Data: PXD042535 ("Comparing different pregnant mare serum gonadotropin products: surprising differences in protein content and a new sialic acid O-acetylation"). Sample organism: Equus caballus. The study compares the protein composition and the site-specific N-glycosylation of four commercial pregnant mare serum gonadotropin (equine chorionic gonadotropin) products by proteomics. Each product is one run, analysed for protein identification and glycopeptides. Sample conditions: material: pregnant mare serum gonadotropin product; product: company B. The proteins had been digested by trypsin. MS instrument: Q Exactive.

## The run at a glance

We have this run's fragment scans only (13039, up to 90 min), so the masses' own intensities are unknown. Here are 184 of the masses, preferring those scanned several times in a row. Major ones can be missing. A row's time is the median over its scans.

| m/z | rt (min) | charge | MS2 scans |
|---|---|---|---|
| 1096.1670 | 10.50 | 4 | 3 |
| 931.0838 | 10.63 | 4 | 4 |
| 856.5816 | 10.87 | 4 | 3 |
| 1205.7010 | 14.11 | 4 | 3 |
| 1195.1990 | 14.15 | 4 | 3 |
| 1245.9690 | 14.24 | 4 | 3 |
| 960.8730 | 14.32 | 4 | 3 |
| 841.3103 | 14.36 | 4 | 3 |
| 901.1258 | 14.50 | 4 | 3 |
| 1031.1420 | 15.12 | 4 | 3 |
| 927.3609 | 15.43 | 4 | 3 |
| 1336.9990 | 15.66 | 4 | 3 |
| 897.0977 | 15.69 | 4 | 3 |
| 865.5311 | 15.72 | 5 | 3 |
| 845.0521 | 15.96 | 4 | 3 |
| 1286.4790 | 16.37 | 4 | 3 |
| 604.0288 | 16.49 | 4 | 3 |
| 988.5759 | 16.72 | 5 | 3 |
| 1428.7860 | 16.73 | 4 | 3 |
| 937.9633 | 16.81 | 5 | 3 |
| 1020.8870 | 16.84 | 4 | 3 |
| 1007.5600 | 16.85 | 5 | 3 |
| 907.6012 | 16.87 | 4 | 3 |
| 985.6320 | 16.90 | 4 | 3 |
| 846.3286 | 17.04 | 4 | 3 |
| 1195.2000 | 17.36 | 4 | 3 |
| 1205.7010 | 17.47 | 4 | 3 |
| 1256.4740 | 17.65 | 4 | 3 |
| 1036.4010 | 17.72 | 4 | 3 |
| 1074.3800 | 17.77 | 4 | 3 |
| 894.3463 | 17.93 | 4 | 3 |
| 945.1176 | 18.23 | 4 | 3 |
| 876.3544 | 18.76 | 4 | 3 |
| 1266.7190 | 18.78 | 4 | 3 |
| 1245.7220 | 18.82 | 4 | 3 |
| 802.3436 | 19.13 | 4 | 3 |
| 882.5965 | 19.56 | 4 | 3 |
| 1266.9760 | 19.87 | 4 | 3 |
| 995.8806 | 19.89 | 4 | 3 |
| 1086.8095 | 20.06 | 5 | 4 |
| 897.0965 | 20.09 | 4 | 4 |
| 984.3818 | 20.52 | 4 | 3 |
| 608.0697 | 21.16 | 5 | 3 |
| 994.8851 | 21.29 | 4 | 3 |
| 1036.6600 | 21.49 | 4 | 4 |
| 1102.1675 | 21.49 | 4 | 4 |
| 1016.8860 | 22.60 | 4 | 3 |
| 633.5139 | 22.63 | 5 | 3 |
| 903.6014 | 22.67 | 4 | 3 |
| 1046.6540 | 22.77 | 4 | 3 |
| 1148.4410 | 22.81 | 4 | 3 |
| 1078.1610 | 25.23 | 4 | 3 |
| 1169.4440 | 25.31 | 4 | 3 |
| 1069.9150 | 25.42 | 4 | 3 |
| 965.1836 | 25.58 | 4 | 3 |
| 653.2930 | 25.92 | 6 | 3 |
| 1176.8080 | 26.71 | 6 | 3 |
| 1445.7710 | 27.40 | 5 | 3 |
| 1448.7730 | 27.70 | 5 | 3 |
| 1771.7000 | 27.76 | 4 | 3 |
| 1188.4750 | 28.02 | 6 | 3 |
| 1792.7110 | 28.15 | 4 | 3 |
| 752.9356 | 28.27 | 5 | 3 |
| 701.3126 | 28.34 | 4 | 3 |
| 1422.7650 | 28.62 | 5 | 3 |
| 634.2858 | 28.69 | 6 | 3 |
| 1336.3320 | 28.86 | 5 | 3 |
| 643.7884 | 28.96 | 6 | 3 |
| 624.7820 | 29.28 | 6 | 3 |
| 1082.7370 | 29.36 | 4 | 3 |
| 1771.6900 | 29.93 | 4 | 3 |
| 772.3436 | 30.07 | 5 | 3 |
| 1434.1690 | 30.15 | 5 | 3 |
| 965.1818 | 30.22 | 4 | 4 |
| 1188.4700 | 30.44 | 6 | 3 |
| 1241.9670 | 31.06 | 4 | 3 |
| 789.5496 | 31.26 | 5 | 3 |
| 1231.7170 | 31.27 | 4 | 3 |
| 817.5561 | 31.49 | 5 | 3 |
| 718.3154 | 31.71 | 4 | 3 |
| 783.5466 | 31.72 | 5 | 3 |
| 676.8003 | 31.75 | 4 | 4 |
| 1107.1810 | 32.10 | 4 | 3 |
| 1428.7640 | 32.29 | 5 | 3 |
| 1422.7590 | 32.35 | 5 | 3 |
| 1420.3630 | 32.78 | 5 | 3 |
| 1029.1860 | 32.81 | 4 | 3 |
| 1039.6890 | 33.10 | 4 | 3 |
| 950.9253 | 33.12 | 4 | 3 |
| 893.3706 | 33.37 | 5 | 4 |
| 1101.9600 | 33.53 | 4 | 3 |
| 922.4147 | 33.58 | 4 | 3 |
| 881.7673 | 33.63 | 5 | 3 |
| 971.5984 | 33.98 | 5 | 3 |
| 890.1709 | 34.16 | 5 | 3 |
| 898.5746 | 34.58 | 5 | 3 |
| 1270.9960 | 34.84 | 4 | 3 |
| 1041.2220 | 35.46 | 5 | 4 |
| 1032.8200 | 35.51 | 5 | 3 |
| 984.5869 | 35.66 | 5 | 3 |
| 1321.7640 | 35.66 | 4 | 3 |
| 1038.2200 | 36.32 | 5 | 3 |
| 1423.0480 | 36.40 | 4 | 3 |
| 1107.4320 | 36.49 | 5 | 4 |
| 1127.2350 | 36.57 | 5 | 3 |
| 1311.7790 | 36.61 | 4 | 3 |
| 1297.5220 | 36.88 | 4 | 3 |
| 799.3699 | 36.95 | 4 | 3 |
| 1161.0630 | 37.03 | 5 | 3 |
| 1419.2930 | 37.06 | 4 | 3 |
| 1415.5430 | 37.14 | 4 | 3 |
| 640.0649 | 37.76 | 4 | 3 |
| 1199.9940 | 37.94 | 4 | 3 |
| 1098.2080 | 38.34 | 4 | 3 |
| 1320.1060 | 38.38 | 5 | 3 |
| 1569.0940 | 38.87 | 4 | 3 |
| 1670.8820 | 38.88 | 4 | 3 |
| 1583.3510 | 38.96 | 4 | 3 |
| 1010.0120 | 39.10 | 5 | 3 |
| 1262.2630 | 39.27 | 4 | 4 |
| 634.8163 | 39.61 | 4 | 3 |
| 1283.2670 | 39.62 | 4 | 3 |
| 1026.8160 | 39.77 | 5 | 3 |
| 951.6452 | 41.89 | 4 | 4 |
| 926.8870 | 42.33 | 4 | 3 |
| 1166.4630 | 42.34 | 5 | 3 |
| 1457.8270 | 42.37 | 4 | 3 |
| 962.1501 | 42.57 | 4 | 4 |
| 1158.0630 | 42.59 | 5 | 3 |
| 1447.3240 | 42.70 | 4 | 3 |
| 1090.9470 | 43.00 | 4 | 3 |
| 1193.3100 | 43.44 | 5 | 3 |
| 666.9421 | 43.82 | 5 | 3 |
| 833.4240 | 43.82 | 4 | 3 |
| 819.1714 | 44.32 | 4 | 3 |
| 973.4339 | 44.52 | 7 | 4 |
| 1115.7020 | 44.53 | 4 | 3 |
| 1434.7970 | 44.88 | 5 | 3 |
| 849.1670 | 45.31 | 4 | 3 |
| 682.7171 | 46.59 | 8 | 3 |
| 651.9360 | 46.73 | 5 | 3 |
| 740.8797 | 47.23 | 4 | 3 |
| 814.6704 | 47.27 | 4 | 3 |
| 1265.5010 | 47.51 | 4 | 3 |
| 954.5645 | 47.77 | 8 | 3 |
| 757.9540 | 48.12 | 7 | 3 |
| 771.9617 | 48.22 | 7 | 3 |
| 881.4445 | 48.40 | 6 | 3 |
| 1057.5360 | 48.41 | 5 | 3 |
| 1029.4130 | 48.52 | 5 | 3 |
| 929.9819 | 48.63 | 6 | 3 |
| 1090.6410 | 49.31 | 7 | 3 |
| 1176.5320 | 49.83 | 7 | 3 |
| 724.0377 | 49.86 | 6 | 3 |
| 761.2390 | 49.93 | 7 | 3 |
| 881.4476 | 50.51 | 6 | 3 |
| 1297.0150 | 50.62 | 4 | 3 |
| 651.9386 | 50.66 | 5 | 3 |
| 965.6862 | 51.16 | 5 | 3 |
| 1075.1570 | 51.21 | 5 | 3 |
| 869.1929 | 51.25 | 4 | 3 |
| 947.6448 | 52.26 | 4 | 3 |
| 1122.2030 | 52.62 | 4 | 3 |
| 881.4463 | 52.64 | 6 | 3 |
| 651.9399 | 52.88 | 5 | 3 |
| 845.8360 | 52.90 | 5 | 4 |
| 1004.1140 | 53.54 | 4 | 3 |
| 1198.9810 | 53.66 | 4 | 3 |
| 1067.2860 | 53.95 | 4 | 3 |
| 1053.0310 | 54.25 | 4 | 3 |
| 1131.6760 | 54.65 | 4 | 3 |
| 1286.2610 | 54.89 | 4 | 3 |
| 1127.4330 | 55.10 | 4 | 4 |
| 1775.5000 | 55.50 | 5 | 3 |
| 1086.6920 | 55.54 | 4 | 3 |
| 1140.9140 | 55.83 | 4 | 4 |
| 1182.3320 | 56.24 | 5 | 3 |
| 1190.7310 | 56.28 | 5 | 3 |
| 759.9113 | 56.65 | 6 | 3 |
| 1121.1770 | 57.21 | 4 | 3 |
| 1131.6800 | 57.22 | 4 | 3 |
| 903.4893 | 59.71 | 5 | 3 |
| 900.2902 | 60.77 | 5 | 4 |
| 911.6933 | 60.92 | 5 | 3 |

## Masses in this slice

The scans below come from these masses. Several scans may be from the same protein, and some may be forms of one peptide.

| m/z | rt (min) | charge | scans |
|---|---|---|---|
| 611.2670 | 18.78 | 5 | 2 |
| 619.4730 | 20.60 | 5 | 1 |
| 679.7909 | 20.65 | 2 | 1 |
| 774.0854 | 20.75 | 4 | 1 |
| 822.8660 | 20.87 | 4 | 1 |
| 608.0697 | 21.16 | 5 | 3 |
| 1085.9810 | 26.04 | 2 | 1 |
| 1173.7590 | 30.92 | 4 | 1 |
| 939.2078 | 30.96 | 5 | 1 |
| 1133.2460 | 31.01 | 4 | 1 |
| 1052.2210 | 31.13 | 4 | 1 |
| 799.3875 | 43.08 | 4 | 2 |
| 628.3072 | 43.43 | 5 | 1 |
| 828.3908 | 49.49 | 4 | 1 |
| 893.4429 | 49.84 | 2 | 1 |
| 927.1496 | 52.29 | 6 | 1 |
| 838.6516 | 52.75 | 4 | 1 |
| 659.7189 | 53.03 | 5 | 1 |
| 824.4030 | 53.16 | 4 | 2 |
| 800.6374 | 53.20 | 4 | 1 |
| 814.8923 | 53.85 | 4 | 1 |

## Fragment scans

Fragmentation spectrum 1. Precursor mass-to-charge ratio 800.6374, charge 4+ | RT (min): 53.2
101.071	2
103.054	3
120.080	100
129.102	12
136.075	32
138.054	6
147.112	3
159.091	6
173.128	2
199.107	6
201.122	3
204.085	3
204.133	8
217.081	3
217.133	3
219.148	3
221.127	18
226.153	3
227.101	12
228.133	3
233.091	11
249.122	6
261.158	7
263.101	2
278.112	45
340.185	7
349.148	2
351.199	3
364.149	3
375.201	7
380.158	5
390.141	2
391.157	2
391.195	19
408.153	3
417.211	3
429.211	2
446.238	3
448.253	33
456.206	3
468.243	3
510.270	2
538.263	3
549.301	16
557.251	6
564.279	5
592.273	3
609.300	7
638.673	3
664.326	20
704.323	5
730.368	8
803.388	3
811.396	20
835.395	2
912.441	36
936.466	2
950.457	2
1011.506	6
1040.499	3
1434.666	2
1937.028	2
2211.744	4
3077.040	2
Peak assignments:
- y1 +K, 147.11
- y2 +G, 204.13
- y3 +F, 351.20
- y4 +P, 448.25
- y5 +T, 549.30
- y6 +D, 664.33
- y7 +F, 811.40
- y8 +T, 912.44
- y9 +V, 1011.51
- b2 +YN, 278.11
- b3 +L, 391.20
- b4 +F, 538.26
- b5 +A, 609.30
- b7 +PE, 835.40
- y1-H2O, 129.10
- b5-NH3, 592.27
- a4, 510.27
- int(VT-CO), 173.13
- int(TP), 199.11
- int(VT), 201.12
- int(SE), 217.08
- int(TF-CO), 221.13
- int(PK), 226.15
- int(PE), 227.10
- int(NL), 228.13
- int(TF), 249.12
- int(LF), 261.16
- int(FD), 263.10
- int(PEI), 340.19
- int(SEF), 364.15
- int(NLF), 375.20
- int(QFD), 391.16
- int(NLFA), 446.24
- int(PEIQ), 468.24
- int(PKDSE), 557.25
- int(PKDSEF), 704.32
- immonium Q, 101.07
- immonium F, 120.08
- immonium Y, 136.08
Candidate: YNLFAPEIQFDFPKDSEFVTFDTPFGK
Confidence: 0.99
From: CN hydrolase domain-containing protein (A0A9L0RVT4)

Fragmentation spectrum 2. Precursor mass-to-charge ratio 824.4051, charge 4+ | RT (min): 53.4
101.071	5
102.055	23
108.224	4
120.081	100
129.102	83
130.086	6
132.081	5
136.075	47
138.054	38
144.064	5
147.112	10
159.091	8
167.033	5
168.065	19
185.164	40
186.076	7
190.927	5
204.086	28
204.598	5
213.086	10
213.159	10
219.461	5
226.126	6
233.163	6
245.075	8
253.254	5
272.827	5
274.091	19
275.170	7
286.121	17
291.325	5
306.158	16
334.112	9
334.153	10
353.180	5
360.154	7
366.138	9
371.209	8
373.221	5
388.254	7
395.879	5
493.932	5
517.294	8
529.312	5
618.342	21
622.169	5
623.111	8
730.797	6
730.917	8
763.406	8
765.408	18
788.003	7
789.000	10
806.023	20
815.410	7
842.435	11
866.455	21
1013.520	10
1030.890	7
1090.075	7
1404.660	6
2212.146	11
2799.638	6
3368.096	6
Peak assignments:
- y1 +K, 147.11
- y2 +Q, 275.17
- y3 +L, 388.25
- y4 +E, 517.29
- y5 +T, 618.34
- y6 +F, 765.41
- y7 +T, 866.46
- y8 +F, 1013.52
- y11 +FDE, 1404.66
- b5, 529.31
- b8 +PSE, 842.44
- y1-NH3, 130.09
- a2, 129.10
- int(PD), 213.09
- int(DE), 245.08
- int(PGM), 286.12
- int(PDF), 360.15
- int(KPF), 373.22
- immonium Q, 101.07
- immonium E, 102.06
- immonium F, 120.08
- immonium Y, 136.08
Candidate: GVKPFPSEQPDFPGMIYFDEFTFTELQK
Confidence: 0.90
From: CN hydrolase domain-containing protein (A0A9L0RVT4)

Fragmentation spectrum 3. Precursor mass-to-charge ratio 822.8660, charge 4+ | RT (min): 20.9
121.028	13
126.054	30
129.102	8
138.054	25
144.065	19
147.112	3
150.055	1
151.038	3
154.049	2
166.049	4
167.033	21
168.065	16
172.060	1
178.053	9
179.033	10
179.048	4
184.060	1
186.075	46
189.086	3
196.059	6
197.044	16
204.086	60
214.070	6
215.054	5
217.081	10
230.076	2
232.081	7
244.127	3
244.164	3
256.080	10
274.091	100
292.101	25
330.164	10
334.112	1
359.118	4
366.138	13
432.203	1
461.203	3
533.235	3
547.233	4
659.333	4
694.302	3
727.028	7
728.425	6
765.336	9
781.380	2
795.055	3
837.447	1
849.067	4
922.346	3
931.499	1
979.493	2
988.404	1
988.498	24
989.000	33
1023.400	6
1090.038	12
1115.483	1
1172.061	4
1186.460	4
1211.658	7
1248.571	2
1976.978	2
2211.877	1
Peak assignments:
- y1 +K, 147.11
- y2 +P, 244.16
- y7, 728.43
- y12, 1211.66
- b2 +TS, 189.09
- b4 +DK, 432.20
- b5 +D, 547.23
- b6 +F, 694.30
- b7 +A, 765.34
- b12, 1248.57
- y1-H2O, 129.10
- HexNAc fragment, 138.05
- HexNAc fragment, 144.07
- HexNAc-2H2O, 168.07
- HexNAc-H2O, 186.08
- HexNAc, 204.09
- NeuAc-H2O, 274.09
- NeuAc, 292.10
- HexHexNAc, 366.14
- Y0+++, 659.33
- Y1+++, 727.03
- Y0++, 988.50
- Y1++, 1090.04
- int(SE), 217.08
- int(DK), 244.13
- Y0++ iso1, 989.00
Candidate: TSDKDFAPASEVPAKSTPK plus O-linked sugar of composition HexNAc2Hex2NeuAc2 (+1312.455 Da), site not determined
Confidence: 0.90
From: Uncharacterized protein (A0A9L0SX36)

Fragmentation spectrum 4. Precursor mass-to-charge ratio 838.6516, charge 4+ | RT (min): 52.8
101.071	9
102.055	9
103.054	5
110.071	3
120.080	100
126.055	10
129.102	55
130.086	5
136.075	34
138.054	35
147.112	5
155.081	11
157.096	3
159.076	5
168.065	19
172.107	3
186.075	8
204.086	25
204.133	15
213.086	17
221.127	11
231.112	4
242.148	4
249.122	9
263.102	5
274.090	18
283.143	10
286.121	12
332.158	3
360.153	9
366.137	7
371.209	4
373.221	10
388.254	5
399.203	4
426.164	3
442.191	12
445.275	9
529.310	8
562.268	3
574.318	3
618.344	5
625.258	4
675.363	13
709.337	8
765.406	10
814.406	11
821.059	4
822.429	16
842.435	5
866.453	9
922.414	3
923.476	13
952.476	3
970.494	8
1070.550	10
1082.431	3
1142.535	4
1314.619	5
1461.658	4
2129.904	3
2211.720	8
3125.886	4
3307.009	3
Peak assignments:
- y1 +K, 147.11
- y3 +LQ, 388.25
- y4 +E(+57.02), 574.32
- y5 +T, 675.36
- y6 +F, 822.43
- y7 +T, 923.48
- y8 +F, 1070.55
- y10 +DE, 1314.62
- b2 +GV, 157.10
- b5 +KPF, 529.31
- b8 +PSE, 842.44
- b9 +Q, 970.49
- y1-NH3, 130.09
- b9-H2O, 952.48
- a2, 129.10
- int(PG), 155.08
- int(PD), 213.09
- int(FT-CO), 221.13
- int(FT-H2O), 231.11
- int(LQ), 242.15
- int(FT), 249.12
- int(DF), 263.10
- int(PGM), 286.12
- int(FPS), 332.16
- int(PDF), 360.15
- int(KPF), 373.22
- int(PGMI), 399.20
- int(YFD), 426.16
- int(PSEQ), 442.19
- int(PGMIY), 562.27
- int(PGMIYF), 709.34
- immonium Q, 101.07
- immonium E, 102.06
- immonium F, 120.08
- immonium Y, 136.08
Candidate: GVKPFPSEQPDFPGMIYFDEFTFTE(+57.02)LQK
Confidence: 0.35
From: CN hydrolase domain-containing protein (A0A9L0RVT4), if the peptide is right

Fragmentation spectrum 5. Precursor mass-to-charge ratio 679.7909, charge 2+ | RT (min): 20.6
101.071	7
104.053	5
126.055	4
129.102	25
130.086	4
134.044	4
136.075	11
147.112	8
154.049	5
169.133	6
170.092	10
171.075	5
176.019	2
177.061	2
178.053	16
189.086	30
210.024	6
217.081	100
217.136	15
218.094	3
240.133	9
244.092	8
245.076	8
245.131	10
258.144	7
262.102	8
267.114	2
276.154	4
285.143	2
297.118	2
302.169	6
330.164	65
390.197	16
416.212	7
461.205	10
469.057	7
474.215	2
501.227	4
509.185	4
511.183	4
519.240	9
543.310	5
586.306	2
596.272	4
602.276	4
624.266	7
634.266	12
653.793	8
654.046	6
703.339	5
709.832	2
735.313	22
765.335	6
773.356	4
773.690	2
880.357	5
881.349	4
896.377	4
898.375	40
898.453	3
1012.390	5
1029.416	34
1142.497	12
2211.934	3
Peak assignments:
- y1 +D, 134.04
- y2 +Q, 262.10
- y3 +K, 390.20
- y4 +E, 519.24
- y5 +D, 634.27
- y6 +T, 735.31
- y7 +Y, 898.38
- y8 +M, 1029.42
- y9 +I, 1142.50
- b2 +SE, 217.08
- b3 +I, 330.16
- b4 +M, 461.21
- b5 +Y, 624.27
- y2-H2O, 244.09
- y2-NH3, 245.08
- y4-H2O, 501.23
- y7-H2O, 880.36
- y7-NH3, 881.35
- y8-NH3, 1012.39
- a2, 189.09
- a3, 302.17
- a5, 596.27
- int(IM-CO), 217.14
- int(EK-H2O), 240.13
- int(IM), 245.13
- int(EK), 258.14
- int(TDEK), 474.22
- int(YTDE), 509.19
- int(MYTD), 511.18
- immonium Q, 101.07
- immonium M, 104.05
- immonium Y, 136.08
Candidate: SEIMYTDEKQD
Confidence: 0.99
From: Lipocalin/cytosolic fatty-acid binding domain-containing protein (LOC100050100, A0A9L0RPN5)

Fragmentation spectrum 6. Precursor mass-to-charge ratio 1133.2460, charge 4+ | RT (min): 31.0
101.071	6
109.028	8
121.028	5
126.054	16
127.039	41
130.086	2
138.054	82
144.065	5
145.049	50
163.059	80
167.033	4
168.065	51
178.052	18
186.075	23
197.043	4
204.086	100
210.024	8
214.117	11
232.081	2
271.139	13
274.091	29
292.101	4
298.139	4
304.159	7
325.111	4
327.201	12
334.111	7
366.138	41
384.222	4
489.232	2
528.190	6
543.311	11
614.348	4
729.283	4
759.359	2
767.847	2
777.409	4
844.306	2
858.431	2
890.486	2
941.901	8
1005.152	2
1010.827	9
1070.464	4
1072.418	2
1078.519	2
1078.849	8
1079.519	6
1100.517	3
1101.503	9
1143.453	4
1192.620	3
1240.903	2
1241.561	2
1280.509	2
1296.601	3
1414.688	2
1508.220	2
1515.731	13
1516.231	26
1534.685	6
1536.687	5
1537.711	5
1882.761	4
Peak assignments:
- y5, 543.31
- y6 +A, 614.35
- y7 +Y, 777.41
- y8 +I, 890.49
- y12, 1192.62
- b2 +VN, 214.12
- b3 +L, 327.20
- y1-NH3, 130.09
- HexNAc fragment, 138.05
- HexNAc fragment, 144.07
- HexNAc-2H2O, 168.07
- HexNAc-H2O, 186.08
- HexNAc, 204.09
- HexHexNAc, 366.14
- Hex2HexNAc, 528.19
- Y1+++, 1010.83
- Y2+++, 1078.52
- Y1++, 1515.73
- int(APE), 298.14
- Y1++ iso1, 1516.23
Candidate: VNLLAANTHNTSMHMTGSGIYAPEAVK plus an N-glycan near 1703 Da; its composition is open
Confidence: 0.90
From: CN hydrolase domain-containing protein (A0A9L0RVT4)

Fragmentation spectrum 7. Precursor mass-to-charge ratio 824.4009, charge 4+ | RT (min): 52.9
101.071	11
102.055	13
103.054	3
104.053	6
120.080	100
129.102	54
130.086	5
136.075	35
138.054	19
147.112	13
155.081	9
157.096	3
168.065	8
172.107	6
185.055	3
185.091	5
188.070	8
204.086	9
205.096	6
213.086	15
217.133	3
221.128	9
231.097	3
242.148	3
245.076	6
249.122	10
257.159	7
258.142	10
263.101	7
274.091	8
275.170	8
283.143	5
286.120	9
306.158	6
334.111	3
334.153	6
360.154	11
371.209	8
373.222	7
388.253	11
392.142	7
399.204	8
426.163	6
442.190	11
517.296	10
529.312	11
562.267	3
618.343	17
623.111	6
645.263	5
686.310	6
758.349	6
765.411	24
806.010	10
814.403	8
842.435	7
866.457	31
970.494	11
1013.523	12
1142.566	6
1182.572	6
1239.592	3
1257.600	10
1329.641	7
Same precursor as scan 2. Recurring here: that scan's y1, y2, y3, y4, y5, y6, y7 and y8.
Peak assignments:
- y1 +K, 147.11
- y2 +Q, 275.17
- y3 +L, 388.25
- y4 +E, 517.30
- y5 +T, 618.34
- y6 +F, 765.41
- y7 +T, 866.46
- y8 +F, 1013.52
- y9 +E, 1142.57
- y10 +D, 1257.60
- b2 +GV, 157.10
- b5 +KPF, 529.31
- b8 +PSE, 842.44
- b9 +Q, 970.49
- b11 +PD, 1182.57
- b12 +F, 1329.64
- y1-NH3, 130.09
- y2-H2O, 257.16
- y2-NH3, 258.14
- y10-H2O, 1239.59
- a2, 129.10
- int(PG), 155.08
- int(PS), 185.09
- int(PD), 213.09
- int(FT-CO), 221.13
- int(TE), 231.10
- int(LQ), 242.15
- int(DE), 245.08
- int(FT), 249.12
- int(DF), 263.10
- int(PGM), 286.12
- int(PDF), 360.15
- int(KPF), 373.22
- int(FDE), 392.14
- int(PGMI), 399.20
- int(YFD), 426.16
- int(PSEQ), 442.19
- int(PGMIY), 562.27
- int(PDFPGM), 645.26
- int(PFPSEQ), 686.31
- immonium Q, 101.07
- immonium E, 102.06
- immonium M, 104.05
- immonium F, 120.08
- immonium Y, 136.08
Candidate: GVKPFPSEQPDFPGMIYFDEFTFTELQK
Confidence: 0.99
From: CN hydrolase domain-containing protein (A0A9L0RVT4)

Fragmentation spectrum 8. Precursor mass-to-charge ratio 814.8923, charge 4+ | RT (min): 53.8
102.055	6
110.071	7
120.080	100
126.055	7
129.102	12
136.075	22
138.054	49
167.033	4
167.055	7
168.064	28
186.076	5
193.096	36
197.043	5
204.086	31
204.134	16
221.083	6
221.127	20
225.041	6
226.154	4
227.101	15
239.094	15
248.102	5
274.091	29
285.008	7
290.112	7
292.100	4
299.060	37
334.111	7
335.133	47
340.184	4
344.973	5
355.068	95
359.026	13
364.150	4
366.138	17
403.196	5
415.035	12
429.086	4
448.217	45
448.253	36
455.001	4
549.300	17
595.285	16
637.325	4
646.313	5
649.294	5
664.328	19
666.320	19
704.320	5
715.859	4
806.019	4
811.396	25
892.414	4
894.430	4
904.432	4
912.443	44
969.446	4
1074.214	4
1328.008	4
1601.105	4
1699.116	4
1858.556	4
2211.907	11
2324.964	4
Peak assignments:
- y2 +GK, 204.13
- y4 +PF, 448.25
- y5 +T, 549.30
- y6 +D, 664.33
- y7 +F, 811.40
- y8 +T, 912.44
- b2 +(+57.02)-YN, 335.13
- b3 +L, 448.22
- b4 +F, 595.29
- b5 +A, 666.32
- b7 +PE, 892.41
- y1-H2O, 129.10
- y6-H2O, 646.31
- y8-H2O, 894.43
- b5-NH3, 649.29
- a1, 193.10
- int(PK), 226.15
- int(PE), 227.10
- int(PEI), 340.18
- int(SEF), 364.15
- int(TPFG), 403.20
- int(PKDSEF), 704.32
- immonium E, 102.06
- immonium F, 120.08
- immonium Y, 136.08
Candidate: (+57.02)-YNLFAPEIQFDFPKDSEFVTFDTPFGK
Confidence: 0.40
From: CN hydrolase domain-containing protein (A0A9L0RVT4), if the peptide is right

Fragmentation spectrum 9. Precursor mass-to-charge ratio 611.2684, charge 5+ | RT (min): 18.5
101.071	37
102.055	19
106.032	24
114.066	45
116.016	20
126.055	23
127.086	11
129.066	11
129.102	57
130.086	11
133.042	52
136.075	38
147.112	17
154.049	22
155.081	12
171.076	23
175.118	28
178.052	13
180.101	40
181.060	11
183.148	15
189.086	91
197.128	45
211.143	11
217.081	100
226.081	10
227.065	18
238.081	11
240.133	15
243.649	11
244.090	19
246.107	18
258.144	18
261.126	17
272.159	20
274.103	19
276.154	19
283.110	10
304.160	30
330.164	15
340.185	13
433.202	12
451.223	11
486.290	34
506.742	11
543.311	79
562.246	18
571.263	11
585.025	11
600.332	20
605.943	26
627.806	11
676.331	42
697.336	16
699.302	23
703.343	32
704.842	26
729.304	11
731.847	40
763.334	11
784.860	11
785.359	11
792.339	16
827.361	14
Peak assignments:
- y1 +R, 175.12
- y2 +E, 304.16
- y3 +E, 433.20
- y4 +E, 562.25
- y5 +H, 699.30
- y6 +Q, 827.36
- y7++ +K(+57.02), 506.74
- y8++ +E, 571.26
- y9++ +L, 627.81
- y10++ +P, 676.33
- y10+++, 451.22
- y11++ +G, 704.84
- y12++ +C(+57.02), 784.86
- b2 +SE, 217.08
- b3 +I, 330.16
- b7-CH4SO, 792.34
- a2, 189.09
- int(PLE), 340.19
- immonium Q, 101.07
- immonium E, 102.06
- immonium C(cam), 133.04
- immonium Y, 136.08
- y12++ iso1, 785.36
Candidate: SEIM(+15.99)YTDEKQDQC(+57.02)GPLEK(+57.02)QHEEER
Confidence: 0.85
Lower-ranked matches: SEIM(+15.99)YTDEKQDQC(+57.02)GPLE(+57.02)KQHEEER - 0.05
From: Lipocalin/cytosolic fatty-acid binding domain-containing protein (LOC100050100, A0A9L0RPN5)

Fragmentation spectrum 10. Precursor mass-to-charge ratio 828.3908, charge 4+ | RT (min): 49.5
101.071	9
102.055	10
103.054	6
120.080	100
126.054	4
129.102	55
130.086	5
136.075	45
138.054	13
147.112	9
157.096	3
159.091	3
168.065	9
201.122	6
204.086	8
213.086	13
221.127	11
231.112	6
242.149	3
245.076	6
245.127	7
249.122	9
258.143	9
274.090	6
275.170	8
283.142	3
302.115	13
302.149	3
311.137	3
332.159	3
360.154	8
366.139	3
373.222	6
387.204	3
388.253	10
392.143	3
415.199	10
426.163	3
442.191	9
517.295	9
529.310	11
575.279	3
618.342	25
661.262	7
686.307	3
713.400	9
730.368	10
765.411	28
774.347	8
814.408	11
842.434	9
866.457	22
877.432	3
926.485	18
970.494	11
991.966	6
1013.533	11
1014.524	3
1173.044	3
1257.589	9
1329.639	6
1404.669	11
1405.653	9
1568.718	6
Compared with scan 2, the neutral mass is about 15.94 Da heavier. Shared peaks include scan 2's y2, y3, y4, y5, y6, y7, y8 and y11.
Peak assignments:
- y1 +K, 147.11
- y2 +Q, 275.17
- y3 +L, 388.25
- y4 +E, 517.30
- y5 +T, 618.34
- y6 +F, 765.41
- y7 +T, 866.46
- y8 +F, 1013.53
- y10 +DE, 1257.59
- y11 +F, 1404.67
- b2 +GV, 157.10
- b5 +KPF, 529.31
- b7 +PS, 713.40
- b8 +E, 842.43
- b9 +Q, 970.49
- b12 +PDF, 1329.64
- y1-NH3, 130.09
- y2-NH3, 258.14
- y26-H2O++, 1568.72
- a2, 129.10
- int(PD), 213.09
- int(FT-CO), 221.13
- int(FT-H2O), 231.11
- int(LQ), 242.15
- int(DE), 245.08
- int(PF), 245.13
- int(FT), 249.12
- int(YF-CO), 283.14
- int(PGM(+15.99)), 302.12
- int(FPG), 302.15
- int(YF), 311.14
- int(FPS), 332.16
- int(PDF), 360.15
- int(KPF), 373.22
- int(FDE), 392.14
- int(PGM(+15.99)I), 415.20
- int(YFD), 426.16
- int(PSEQ), 442.19
- int(PDFPGM(+15.99)), 661.26
- int(PFPSEQ), 686.31
- immonium Q, 101.07
- immonium E, 102.06
- immonium F, 120.08
- immonium Y, 136.08
Candidate: GVKPFPSEQPDFPGM(+15.99)IYFDEFTFTELQK
Confidence: 0.95
From: CN hydrolase domain-containing protein (A0A9L0RVT4)

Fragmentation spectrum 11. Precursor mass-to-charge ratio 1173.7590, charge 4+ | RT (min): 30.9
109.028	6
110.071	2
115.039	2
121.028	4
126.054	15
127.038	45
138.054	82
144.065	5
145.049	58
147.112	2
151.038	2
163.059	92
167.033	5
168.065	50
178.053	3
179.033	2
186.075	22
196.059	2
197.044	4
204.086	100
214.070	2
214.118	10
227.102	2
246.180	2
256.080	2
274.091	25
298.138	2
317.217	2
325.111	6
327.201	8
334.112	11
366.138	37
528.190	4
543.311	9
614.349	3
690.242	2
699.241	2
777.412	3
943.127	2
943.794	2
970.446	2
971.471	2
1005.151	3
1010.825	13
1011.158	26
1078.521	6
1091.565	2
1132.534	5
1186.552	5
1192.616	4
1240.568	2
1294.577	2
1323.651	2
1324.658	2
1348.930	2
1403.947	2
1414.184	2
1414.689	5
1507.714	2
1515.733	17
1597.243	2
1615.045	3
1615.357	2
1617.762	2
Peak assignments:
- y1 +K, 147.11
- y2 +V, 246.18
- y3 +A, 317.22
- y5 +PE, 543.31
- y6 +A, 614.35
- y7 +Y, 777.41
- y11, 1091.57
- y12 +T, 1192.62
- y13 +M, 1323.65
- b2 +VN, 214.12
- b3 +L, 327.20
- b15-H2O, 1617.76
- HexNAc fragment, 138.05
- HexNAc fragment, 144.07
- HexNAc-2H2O, 168.07
- HexNAc-H2O, 186.08
- HexNAc, 204.09
- HexHexNAc, 366.14
- Hex2HexNAc, 528.19
- Y0+++, 943.13
- Y1+++, 1010.83
- Y2+++, 1078.52
- Y3+++, 1132.53
- Y4+++, 1186.55
- Y5+++, 1240.57
- Y0++, 1414.18
- Y1++, 1515.73
- int(PE), 227.10
- int(APE), 298.14
- immonium H, 110.07
- Y1+++ iso1, 1011.16
- y13 iso1, 1324.66
- Y0++ iso1, 1414.69
Candidate: VNLLAANTHNTSMHMTGSGIYAPEAVK carrying about 1865 Da of N-glycan of unsettled composition
Confidence: 0.90
From: CN hydrolase domain-containing protein (A0A9L0RVT4)

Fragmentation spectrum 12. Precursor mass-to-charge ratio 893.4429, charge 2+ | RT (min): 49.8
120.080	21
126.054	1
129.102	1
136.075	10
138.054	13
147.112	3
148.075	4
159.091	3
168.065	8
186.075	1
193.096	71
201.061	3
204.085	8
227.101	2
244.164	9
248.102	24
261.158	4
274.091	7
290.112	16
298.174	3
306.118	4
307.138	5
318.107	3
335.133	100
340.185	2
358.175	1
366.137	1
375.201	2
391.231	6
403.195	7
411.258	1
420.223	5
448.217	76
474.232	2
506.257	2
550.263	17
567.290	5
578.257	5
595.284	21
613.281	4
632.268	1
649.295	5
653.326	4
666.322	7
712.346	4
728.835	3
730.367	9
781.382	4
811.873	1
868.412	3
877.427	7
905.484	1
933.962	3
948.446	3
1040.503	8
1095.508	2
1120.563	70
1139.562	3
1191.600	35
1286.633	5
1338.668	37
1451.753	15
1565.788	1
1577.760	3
Peak assignments:
- y1 +K, 147.11
- y2 +P, 244.16
- y3 +F, 391.23
- y4 +D, 506.26
- y5 +F, 653.33
- y6 +Q, 781.38
- y9 +PEI, 1120.56
- y10 +A, 1191.60
- y11 +F, 1338.67
- y12 +L, 1451.75
- y13 +N, 1565.79
- b2 +(+57.02)-YN, 335.13
- b3 +L, 448.22
- b4 +F, 595.28
- b5 +A, 666.32
- y1-H2O, 129.10
- b2-NH3, 318.11
- b4-NH3, 578.26
- b5-NH3, 649.30
- a1, 193.10
- a2, 307.14
- a3, 420.22
- a4, 567.29
- int(PE), 227.10
- int(LF), 261.16
- int(PEI), 340.19
- int(NLF), 375.20
- immonium F, 120.08
- immonium Y, 136.08
Candidate: (+57.02)-YNLFAPEIQFDFPK
Confidence: 0.80
From: CN hydrolase domain-containing protein (A0A9L0RVT4), if the peptide is right

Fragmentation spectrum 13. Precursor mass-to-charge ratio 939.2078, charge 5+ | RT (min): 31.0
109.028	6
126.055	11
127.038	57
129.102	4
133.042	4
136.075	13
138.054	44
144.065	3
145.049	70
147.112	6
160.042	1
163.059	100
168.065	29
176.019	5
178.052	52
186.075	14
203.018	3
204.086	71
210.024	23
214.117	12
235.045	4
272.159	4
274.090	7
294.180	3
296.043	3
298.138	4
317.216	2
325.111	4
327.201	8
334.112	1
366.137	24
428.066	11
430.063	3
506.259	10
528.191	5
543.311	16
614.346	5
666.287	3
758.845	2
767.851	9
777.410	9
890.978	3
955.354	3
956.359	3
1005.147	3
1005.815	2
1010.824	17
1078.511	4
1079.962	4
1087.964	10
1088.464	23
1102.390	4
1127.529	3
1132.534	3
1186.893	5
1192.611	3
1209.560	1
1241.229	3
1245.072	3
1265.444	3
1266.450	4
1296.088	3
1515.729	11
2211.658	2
Peak assignments:
- y1 +K, 147.11
- y3 +AV, 317.22
- y5 +PE, 543.31
- y5++, 272.16
- y6 +A, 614.35
- y7 +Y, 777.41
- y12, 1192.61
- b2 +VN, 214.12
- b3 +L, 327.20
- y1-H2O, 129.10
- HexNAc fragment, 138.05
- HexNAc fragment, 144.07
- HexNAc-2H2O, 168.07
- HexNAc-H2O, 186.08
- HexNAc, 204.09
- HexHexNAc, 366.14
- Hex2HexNAc, 528.19
- Y1+++, 1010.82
- Y2+++, 1078.51
- Y3+++, 1132.53
- Y1++, 1515.73
- int(APE), 298.14
- immonium Y, 136.08
Candidate: VNLLAANTHN(+1864.63)TSMHMTGSGIYAPEAVK
Confidence: 0.90
From: CN hydrolase domain-containing protein (A0A9L0RVT4)

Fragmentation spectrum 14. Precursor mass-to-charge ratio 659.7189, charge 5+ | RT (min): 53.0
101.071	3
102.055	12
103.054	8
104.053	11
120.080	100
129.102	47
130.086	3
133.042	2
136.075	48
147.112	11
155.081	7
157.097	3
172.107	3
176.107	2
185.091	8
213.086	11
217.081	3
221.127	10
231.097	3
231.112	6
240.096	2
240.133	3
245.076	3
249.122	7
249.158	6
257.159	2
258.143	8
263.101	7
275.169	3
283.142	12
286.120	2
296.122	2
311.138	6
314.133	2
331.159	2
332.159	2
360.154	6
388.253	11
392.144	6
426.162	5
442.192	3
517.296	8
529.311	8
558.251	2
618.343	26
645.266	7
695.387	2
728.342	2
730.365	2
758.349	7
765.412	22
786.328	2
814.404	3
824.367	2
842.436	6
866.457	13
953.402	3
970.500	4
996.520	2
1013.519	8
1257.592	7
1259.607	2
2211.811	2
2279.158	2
The same neutral mass as scan 7, in a different charge state and at about the same time. Recurring here: scan 7's y2, y3, y4, y5, y6, y7, y8 and y10.
Peak assignments:
- y1 +K, 147.11
- y2 +Q, 275.17
- y3 +L, 388.25
- y4 +E, 517.30
- y5 +T, 618.34
- y6 +F, 765.41
- y7 +T, 866.46
- y8 +F, 1013.52
- y10 +DE, 1257.59
- b2 +GV, 157.10
- b5 +KPF, 529.31
- b8 +PSE, 842.44
- b9 +Q, 970.50
- y1-NH3, 130.09
- y2-H2O, 257.16
- y2-NH3, 258.14
- b7-H2O, 695.39
- a2, 129.10
- int(PG), 155.08
- int(PS), 185.09
- int(PD), 213.09
- int(SE), 217.08
- int(FT-CO), 221.13
- int(TE), 231.10
- int(FT-H2O), 231.11
- int(DE), 245.08
- int(FT), 249.12
- int(DF), 263.10
- int(YF-CO), 283.14
- int(PGM), 286.12
- int(PSE-H2O), 296.12
- int(YF), 311.14
- int(PSE), 314.13
- int(FPS), 332.16
- int(PDF), 360.15
- int(FDE), 392.14
- int(YFD), 426.16
- int(PSEQ), 442.19
- int(PFPSE), 558.25
- int(PDFPGM), 645.27
- immonium Q, 101.07
- immonium E, 102.06
- immonium M, 104.05
- immonium F, 120.08
- immonium Y, 136.08
Candidate: GVKPFPSEQPDFPGMIYFDEFTFTELQK
Confidence: 0.90
From: CN hydrolase domain-containing protein (A0A9L0RVT4)

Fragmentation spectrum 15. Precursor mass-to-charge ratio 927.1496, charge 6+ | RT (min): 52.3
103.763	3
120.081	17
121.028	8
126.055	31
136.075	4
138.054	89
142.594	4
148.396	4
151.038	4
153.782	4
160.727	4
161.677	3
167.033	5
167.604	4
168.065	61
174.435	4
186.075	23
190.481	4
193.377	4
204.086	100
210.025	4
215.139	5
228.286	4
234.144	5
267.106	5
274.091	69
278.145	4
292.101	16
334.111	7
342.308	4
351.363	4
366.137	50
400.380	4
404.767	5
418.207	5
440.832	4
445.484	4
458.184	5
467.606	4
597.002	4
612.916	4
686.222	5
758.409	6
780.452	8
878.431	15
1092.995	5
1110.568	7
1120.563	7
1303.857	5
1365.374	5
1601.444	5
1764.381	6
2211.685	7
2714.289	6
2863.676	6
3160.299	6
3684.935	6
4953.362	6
Peak assignments: -
Candidate: no reliable match

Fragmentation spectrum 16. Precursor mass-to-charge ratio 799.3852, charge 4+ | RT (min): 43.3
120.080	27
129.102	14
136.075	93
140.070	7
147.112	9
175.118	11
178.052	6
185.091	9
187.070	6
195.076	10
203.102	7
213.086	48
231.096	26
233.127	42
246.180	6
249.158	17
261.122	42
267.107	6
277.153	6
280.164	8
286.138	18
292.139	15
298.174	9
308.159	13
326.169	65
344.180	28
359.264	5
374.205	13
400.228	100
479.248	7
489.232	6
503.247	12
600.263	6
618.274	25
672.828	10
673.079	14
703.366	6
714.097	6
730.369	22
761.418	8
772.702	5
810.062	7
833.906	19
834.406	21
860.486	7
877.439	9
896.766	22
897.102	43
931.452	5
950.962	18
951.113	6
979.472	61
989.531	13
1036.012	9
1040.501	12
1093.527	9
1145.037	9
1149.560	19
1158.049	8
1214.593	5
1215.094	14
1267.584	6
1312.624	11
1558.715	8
Peak assignments:
- y1 +R, 175.12
- y3 +PQ, 400.23
- y13++, 833.91
- y15++ +PH(+57.02), 979.47
- y16++ +I, 1036.01
- y17++ +D, 1093.53
- y18++ +E, 1158.05
- y19++ +L, 1214.59
- y19+++, 810.06
- y21+++ +PY, 896.77
- y22+++ +Y, 951.11
- b2 +ET, 231.10
- b3 +I, 344.18
- b2-H2O, 213.09
- b3-H2O, 326.17
- b4-H2O, 489.23
- a2, 203.10
- int(YP-CO), 233.13
- int(IY-CO), 249.16
- int(YP), 261.12
- int(IY), 277.15
- int(PH(+57.02)), 292.14
- int(IYP), 374.21
- int(PYLE), 503.25
- int(PYLED), 618.27
- immonium Y, 136.08
- y13++ iso1, 834.41
- y21+++ iso1, 897.10
- y19++ iso1, 1215.09
Candidate: ETIYPYLEDIPH(+57.02)PEVNWIPC(+57.02)RDPQR
Confidence: 0.35
From: CN hydrolase domain-containing protein (A0A9L0RVT4), if the peptide is right

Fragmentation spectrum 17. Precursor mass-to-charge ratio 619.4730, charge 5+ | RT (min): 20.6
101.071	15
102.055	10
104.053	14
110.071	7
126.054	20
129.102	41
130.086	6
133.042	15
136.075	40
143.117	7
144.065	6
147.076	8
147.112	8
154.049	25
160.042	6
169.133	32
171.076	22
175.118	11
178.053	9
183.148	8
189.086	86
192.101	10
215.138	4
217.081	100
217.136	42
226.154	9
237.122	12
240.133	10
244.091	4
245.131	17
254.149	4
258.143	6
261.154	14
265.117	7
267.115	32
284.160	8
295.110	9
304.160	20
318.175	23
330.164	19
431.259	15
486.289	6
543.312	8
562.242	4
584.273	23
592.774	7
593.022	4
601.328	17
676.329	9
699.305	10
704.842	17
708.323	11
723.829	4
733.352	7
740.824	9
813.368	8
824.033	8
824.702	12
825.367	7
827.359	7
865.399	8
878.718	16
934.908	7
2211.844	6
Against scan 9, the neutral mass is about 41.02 Da heavier. The peaks in common include scan 9's b2, b3, y1, y2, y4, y5 and y6.
Peak assignments:
- y1 +R, 175.12
- y2 +E, 304.16
- y4 +EE, 562.24
- y5 +H, 699.31
- y6 +Q, 827.36
- y10++, 704.84
- y11++ +G, 733.35
- y12++ +C(+57.02), 813.37
- y14++ +DQ, 934.91
- y19+++, 824.03
- b2 +SE, 217.08
- b3 +I, 330.16
- a2, 189.09
- immonium Q, 101.07
- immonium E, 102.06
- immonium M, 104.05
- immonium H, 110.07
- immonium C(cam), 133.04
- immonium Y, 136.08
Candidate: SEIMYTDEKQDQC(+57.02)GPLEK(+114.03)QHEEER
Confidence: 0.75
From: Lipocalin/cytosolic fatty-acid binding domain-containing protein (LOC100050100, A0A9L0RPN5), if the peptide is right

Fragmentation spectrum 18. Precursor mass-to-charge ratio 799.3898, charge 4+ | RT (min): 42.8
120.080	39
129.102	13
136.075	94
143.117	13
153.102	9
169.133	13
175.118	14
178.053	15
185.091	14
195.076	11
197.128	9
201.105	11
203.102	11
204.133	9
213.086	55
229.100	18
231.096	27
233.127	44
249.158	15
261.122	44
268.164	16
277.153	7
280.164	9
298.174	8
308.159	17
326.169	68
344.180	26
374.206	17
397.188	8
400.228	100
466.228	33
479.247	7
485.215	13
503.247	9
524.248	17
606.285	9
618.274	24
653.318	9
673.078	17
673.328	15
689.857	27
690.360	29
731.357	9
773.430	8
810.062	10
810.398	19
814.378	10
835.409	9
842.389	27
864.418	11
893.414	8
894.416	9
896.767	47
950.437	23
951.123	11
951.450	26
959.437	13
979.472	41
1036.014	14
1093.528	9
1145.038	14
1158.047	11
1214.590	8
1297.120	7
Peak assignments:
- y1 +R, 175.12
- y3 +PQ, 400.23
- y15++, 979.47
- y15+++, 653.32
- y16++ +I, 1036.01
- y17++ +D, 1093.53
- y18++ +E, 1158.05
- y19++ +L, 1214.59
- y19+++, 810.06
- y20+++ +Y, 864.42
- y21+++ +P, 896.77
- y22+++ +Y, 951.12
- b2 +ET, 231.10
- b3 +I, 344.18
- b2-H2O, 213.09
- b3-H2O, 326.17
- a2, 203.10
- int(YP-CO), 233.13
- int(IY-CO), 249.16
- int(YP), 261.12
- int(IY), 277.15
- int(IYP), 374.21
- int(PYLE), 503.25
- int(PYLED), 618.27
- int(PYLEDI), 731.36
- immonium Y, 136.08
- y19+++ iso1, 810.40
- y22+++ iso1, 951.45
Candidate: ETIYPYLEDIPH(+57.02)PEVNWIPC(+57.02)RDPQR
Confidence: 0.30
From: CN hydrolase domain-containing protein (A0A9L0RVT4), if the peptide is right

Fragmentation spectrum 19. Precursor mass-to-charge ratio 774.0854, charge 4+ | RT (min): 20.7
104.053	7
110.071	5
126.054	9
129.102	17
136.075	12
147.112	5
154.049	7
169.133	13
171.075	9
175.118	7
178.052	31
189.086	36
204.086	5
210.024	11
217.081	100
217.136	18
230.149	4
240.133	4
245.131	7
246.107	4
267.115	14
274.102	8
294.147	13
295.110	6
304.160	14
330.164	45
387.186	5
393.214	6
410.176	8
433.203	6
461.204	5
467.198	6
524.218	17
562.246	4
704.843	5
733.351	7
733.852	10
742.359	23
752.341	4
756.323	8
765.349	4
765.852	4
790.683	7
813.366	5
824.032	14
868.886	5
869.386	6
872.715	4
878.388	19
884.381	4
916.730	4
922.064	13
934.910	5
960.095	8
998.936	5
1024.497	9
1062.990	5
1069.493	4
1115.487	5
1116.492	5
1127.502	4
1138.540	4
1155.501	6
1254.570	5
Relative to scan 9, the neutral mass is about 41.01 Da heavier. The peaks in common include scan 9's b2, b3, y1, y2, y3 and y4.
Peak assignments:
- y1 +R, 175.12
- y2 +E, 304.16
- y3 +E, 433.20
- y4 +E, 562.25
- y7 +K(+114.03)QH, 1069.49
- y10++ +PLE, 704.84
- y11++ +G, 733.35
- y12++ +C(+57.02), 813.37
- y14++ +DQ, 934.91
- y15++ +Q, 998.94
- y16++ +K, 1062.99
- y17++ +E, 1127.50
- y19+++ +TD, 824.03
- y20+++ +Y, 878.39
- y21+++ +M, 922.06
- b2 +SE, 217.08
- b3 +I, 330.16
- b4 +M, 461.20
- b18+++, 756.32
- y13-NH3++, 868.89
- a2, 189.09
- int(IM-CO), 217.14
- int(IM), 245.13
- int(MY-CO), 267.12
- int(MY), 295.11
- immonium M, 104.05
- immonium H, 110.07
- immonium Y, 136.08
- y11++ iso1, 733.85
- y13-NH3++ iso1, 869.39
Candidate: SEIMYTDEKQDQC(+57.02)GPLEK(+114.03)QHEEER
Confidence: 0.70
From: Lipocalin/cytosolic fatty-acid binding domain-containing protein (LOC100050100, A0A9L0RPN5), if the peptide is right

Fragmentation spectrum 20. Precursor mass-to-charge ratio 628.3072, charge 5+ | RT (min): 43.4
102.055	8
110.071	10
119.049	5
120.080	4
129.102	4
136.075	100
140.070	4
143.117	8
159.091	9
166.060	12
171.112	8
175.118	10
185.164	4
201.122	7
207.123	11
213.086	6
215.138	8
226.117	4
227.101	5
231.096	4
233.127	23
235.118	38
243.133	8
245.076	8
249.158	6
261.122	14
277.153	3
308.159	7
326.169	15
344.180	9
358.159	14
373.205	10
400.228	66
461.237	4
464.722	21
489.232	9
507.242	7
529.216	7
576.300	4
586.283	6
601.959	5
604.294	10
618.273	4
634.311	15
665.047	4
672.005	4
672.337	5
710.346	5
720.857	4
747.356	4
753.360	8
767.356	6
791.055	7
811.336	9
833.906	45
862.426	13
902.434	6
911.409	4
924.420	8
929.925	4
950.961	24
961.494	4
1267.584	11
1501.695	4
Peak assignments:
- y1 +R, 175.12
- y3 +PQ, 400.23
- y7++, 464.72
- y11++, 720.86
- y13++ +PE, 833.91
- y14++ +H, 902.43
- y14+++, 601.96
- y15++ +P, 950.96
- y15+++, 634.31
- y16+++ +I, 672.01
- y17+++ +D, 710.35
- y18+++ +E, 753.36
- y19+++ +L, 791.06
- b2 +ET, 231.10
- b3 +I, 344.18
- b4 +Y, 507.24
- b5 +P, 604.29
- b6 +Y, 767.36
- y7-NH3, 911.41
- b2-H2O, 213.09
- b3-H2O, 326.17
- b4-H2O, 489.23
- b5-H2O, 586.28
- b7-H2O, 862.43
- a1, 102.06
- a5, 576.30
- int(PH-CO), 207.12
- int(TI), 215.14
- int(PQ), 226.12
- int(PE), 227.10
- int(YP-CO), 233.13
- int(PH), 235.12
- int(LE), 243.13
- int(ED), 245.08
- int(IY-CO), 249.16
- int(YP), 261.12
- int(IY), 277.15
- int(LED), 358.16
- int(PC(+57.02)RD), 529.22
- int(PYLED), 618.27
- immonium H, 110.07
- immonium Y, 136.08
- immonium W, 159.09
- y16+++ iso1, 672.34
Candidate: ETIYPYLEDIPHPEVNWIPC(+57.02)RDPQR
Confidence: 0.99
From: CN hydrolase domain-containing protein (A0A9L0RVT4)

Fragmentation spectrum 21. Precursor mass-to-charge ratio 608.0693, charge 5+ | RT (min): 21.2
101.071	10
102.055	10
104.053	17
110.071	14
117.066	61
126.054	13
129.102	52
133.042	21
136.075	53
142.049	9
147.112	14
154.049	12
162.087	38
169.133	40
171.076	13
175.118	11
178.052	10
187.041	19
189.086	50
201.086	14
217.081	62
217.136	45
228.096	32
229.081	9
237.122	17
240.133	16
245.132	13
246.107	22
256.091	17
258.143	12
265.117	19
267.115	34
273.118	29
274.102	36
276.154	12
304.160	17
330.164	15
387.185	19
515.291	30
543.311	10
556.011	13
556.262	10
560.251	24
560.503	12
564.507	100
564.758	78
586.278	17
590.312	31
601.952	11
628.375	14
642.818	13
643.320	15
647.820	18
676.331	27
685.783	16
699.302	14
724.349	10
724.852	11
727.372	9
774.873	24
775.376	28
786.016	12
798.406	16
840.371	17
Peak assignments:
- y1 +R, 175.12
- y2 +E, 304.16
- y5 +HEE, 699.30
- y10++, 647.82
- y11++ +G, 676.33
- y19+++, 786.02
- y20+++ +Y, 840.37
- b2 +(+57.02)-SE, 274.10
- b3 +I, 387.19
- b2-H2O, 256.09
- a1, 117.07
- a2, 246.11
- immonium Q, 101.07
- immonium E, 102.06
- immonium M, 104.05
- immonium H, 110.07
- immonium C(cam), 133.04
- immonium Y, 136.08
Candidate: (+57.02)-SEIMYTDEKQDQC(+57.02)GPLEKQHEEER
Confidence: 0.25
Lower-ranked matches: SE(+57.02)IMYTDEKQDQC(+57.02)GPLEKQHEEER - 0.05
From: Lipocalin/cytosolic fatty-acid binding domain-containing protein (LOC100050100, A0A9L0RPN5), if the peptide is right

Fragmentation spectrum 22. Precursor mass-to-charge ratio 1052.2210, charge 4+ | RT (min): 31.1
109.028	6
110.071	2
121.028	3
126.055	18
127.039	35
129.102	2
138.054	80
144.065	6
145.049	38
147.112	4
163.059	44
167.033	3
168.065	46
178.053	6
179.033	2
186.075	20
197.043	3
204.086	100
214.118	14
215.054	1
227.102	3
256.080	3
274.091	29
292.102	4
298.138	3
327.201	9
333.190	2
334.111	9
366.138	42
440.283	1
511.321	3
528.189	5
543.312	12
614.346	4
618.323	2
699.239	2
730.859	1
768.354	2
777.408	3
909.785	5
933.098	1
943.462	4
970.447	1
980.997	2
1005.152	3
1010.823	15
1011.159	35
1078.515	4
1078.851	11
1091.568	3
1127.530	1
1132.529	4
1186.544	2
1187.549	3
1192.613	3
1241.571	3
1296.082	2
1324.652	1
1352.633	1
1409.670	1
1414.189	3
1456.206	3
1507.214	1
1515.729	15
Peak assignments:
- y1 +K, 147.11
- y5, 543.31
- y6 +A, 614.35
- y7 +Y, 777.41
- y11, 1091.57
- y12 +T, 1192.61
- y14++ +HM, 730.86
- b2 +VN, 214.12
- b3 +L, 327.20
- b4 +L, 440.28
- b5 +A, 511.32
- y1-H2O, 129.10
- HexNAc fragment, 138.05
- HexNAc fragment, 144.07
- HexNAc-2H2O, 168.07
- HexNAc-H2O, 186.08
- HexNAc, 204.09
- HexHexNAc, 366.14
- Hex2HexNAc, 528.19
- Y1+++, 1010.82
- Y2+++, 1078.52
- Y3+++, 1132.53
- Y4+++, 1186.54
- Y0++, 1414.19
- Y1++, 1515.73
- int(PE), 227.10
- int(APE), 298.14
- immonium H, 110.07
- Y1+++ iso1, 1011.16
- Y2+++ iso1, 1078.85
Candidate: VNLLAANTHNTSMHMTGSGIYAPEAVK plus an N-glycan near 1378 Da; its composition is open
Confidence: 0.90
From: CN hydrolase domain-containing protein (A0A9L0RVT4)

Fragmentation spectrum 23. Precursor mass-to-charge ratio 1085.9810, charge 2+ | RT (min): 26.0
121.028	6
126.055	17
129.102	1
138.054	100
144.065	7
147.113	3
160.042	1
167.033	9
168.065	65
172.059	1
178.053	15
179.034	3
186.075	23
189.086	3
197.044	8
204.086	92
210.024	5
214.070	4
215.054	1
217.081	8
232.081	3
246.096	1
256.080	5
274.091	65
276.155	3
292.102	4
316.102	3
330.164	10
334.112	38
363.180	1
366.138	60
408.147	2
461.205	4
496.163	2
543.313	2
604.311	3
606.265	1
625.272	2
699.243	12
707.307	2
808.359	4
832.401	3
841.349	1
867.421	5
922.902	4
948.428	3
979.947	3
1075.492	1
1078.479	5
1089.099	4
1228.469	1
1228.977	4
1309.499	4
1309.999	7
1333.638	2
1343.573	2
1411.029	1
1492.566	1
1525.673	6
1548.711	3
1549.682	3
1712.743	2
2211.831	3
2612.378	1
Relative to scan 5, the neutral mass is about 812.38 Da heavier. The peaks in common include scan 5's b2, b3 and b4.
Peak assignments:
- y1 +K, 147.11
- y2 +E, 276.16
- y5 +GPL, 543.31
- b2 +SE, 217.08
- b3 +I, 330.16
- b4 +M, 461.21
- y1-H2O, 129.10
- b6-H2O, 707.31
- a2, 189.09
Candidate: SEIMYTDEKQDQC(+57.02)GPLEK
Confidence: 0.90
From: Lipocalin/cytosolic fatty-acid binding domain-containing protein (LOC100050100, A0A9L0RPN5)

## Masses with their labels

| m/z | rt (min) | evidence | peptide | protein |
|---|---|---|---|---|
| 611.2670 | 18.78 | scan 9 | SEIM(+15.99)YTDEKQDQC(+57.02)GPLEK(+57.02)QHEEER (site uncertain) | Lipocalin/cytosolic fatty-acid binding domain-containing protein (A0A9L0RPN5) |
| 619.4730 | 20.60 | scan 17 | SEIMYTDEKQDQC(+57.02)GPLEK(+114.03)QHEEER (uncertain) | Lipocalin/cytosolic fatty-acid binding domain-containing protein (A0A9L0RPN5), if the peptide is right |
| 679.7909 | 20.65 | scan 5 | SEIMYTDEKQD | Lipocalin/cytosolic fatty-acid binding domain-containing protein (A0A9L0RPN5) |
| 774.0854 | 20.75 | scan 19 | SEIMYTDEKQDQC(+57.02)GPLEK(+114.03)QHEEER (uncertain) | Lipocalin/cytosolic fatty-acid binding domain-containing protein (A0A9L0RPN5), if the peptide is right |
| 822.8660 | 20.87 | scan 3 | TSDKDFAPASEVPAKSTPK and O-linked sugar of composition HexNAc2Hex2NeuAc2 (+1312.455 Da), position not fixed by the fragments | Uncharacterized protein (A0A9L0SX36) |
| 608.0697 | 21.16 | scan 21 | (+57.02)-SEIMYTDEKQDQC(+57.02)GPLEKQHEEER (only a guess) | Lipocalin/cytosolic fatty-acid binding domain-containing protein (A0A9L0RPN5), if the peptide is right |
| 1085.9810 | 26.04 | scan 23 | SEIMYTDEKQDQC(+57.02)GPLEK | Lipocalin/cytosolic fatty-acid binding domain-containing protein (A0A9L0RPN5) |
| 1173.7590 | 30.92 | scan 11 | VNLLAANTHNTSMHMTGSGIYAPEAVK with an N-glycan of about 1865 Da, composition not settled | CN hydrolase domain-containing protein (A0A9L0RVT4) |
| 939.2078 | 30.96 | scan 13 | VNLLAANTHN(+1864.63)TSMHMTGSGIYAPEAVK | CN hydrolase domain-containing protein (A0A9L0RVT4) |
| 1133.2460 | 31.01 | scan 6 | VNLLAANTHNTSMHMTGSGIYAPEAVK carrying about 1703 Da of N-glycan of unsettled composition | CN hydrolase domain-containing protein (A0A9L0RVT4) |
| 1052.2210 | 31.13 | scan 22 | VNLLAANTHNTSMHMTGSGIYAPEAVK carrying about 1378 Da of N-glycan of unsettled composition | CN hydrolase domain-containing protein (A0A9L0RVT4) |
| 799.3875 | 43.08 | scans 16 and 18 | ETIYPYLEDIPH(+57.02)PEVNWIPC(+57.02)RDPQR (only a guess) | CN hydrolase domain-containing protein (A0A9L0RVT4), if the peptide is right |
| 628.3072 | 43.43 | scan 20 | ETIYPYLEDIPHPEVNWIPC(+57.02)RDPQR | CN hydrolase domain-containing protein (A0A9L0RVT4) |
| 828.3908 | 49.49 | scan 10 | GVKPFPSEQPDFPGM(+15.99)IYFDEFTFTELQK | CN hydrolase domain-containing protein (A0A9L0RVT4) |
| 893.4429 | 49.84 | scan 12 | (+57.02)-YNLFAPEIQFDFPK (uncertain) | CN hydrolase domain-containing protein (A0A9L0RVT4), if the peptide is right |
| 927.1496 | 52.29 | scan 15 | not assigned | - |
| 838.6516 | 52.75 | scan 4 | GVKPFPSEQPDFPGMIYFDEFTFTE(+57.02)LQK (only a guess) | CN hydrolase domain-containing protein (A0A9L0RVT4), if the peptide is right |
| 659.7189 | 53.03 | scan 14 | GVKPFPSEQPDFPGMIYFDEFTFTELQK | CN hydrolase domain-containing protein (A0A9L0RVT4) |
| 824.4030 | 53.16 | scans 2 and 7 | GVKPFPSEQPDFPGMIYFDEFTFTELQK | CN hydrolase domain-containing protein (A0A9L0RVT4) |
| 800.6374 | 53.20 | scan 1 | YNLFAPEIQFDFPKDSEFVTFDTPFGK | CN hydrolase domain-containing protein (A0A9L0RVT4) |
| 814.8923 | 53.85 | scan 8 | (+57.02)-YNLFAPEIQFDFPKDSEFVTFDTPFGK (only a guess) | CN hydrolase domain-containing protein (A0A9L0RVT4), if the peptide is right |

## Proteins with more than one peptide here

- Scans 1, 2, 6, 7, 10, 11, 13, 14, 20 and 22: 4 peptides of CN hydrolase domain-containing protein (A0A9L0RVT4). These scans cover residues 91-115, 180-206, 261-287 and 327-354 of its 499 residues. Scans 4, 8, 12, 16 and 18 may belong here too.
- Scans 5, 9 and 23: 3 peptides of Lipocalin/cytosolic fatty-acid binding domain-containing protein (LOC100050100, A0A9L0RPN5). These scans cover residues 171-194 of its 201 residues. Scans 17, 19 and 21 may belong here too.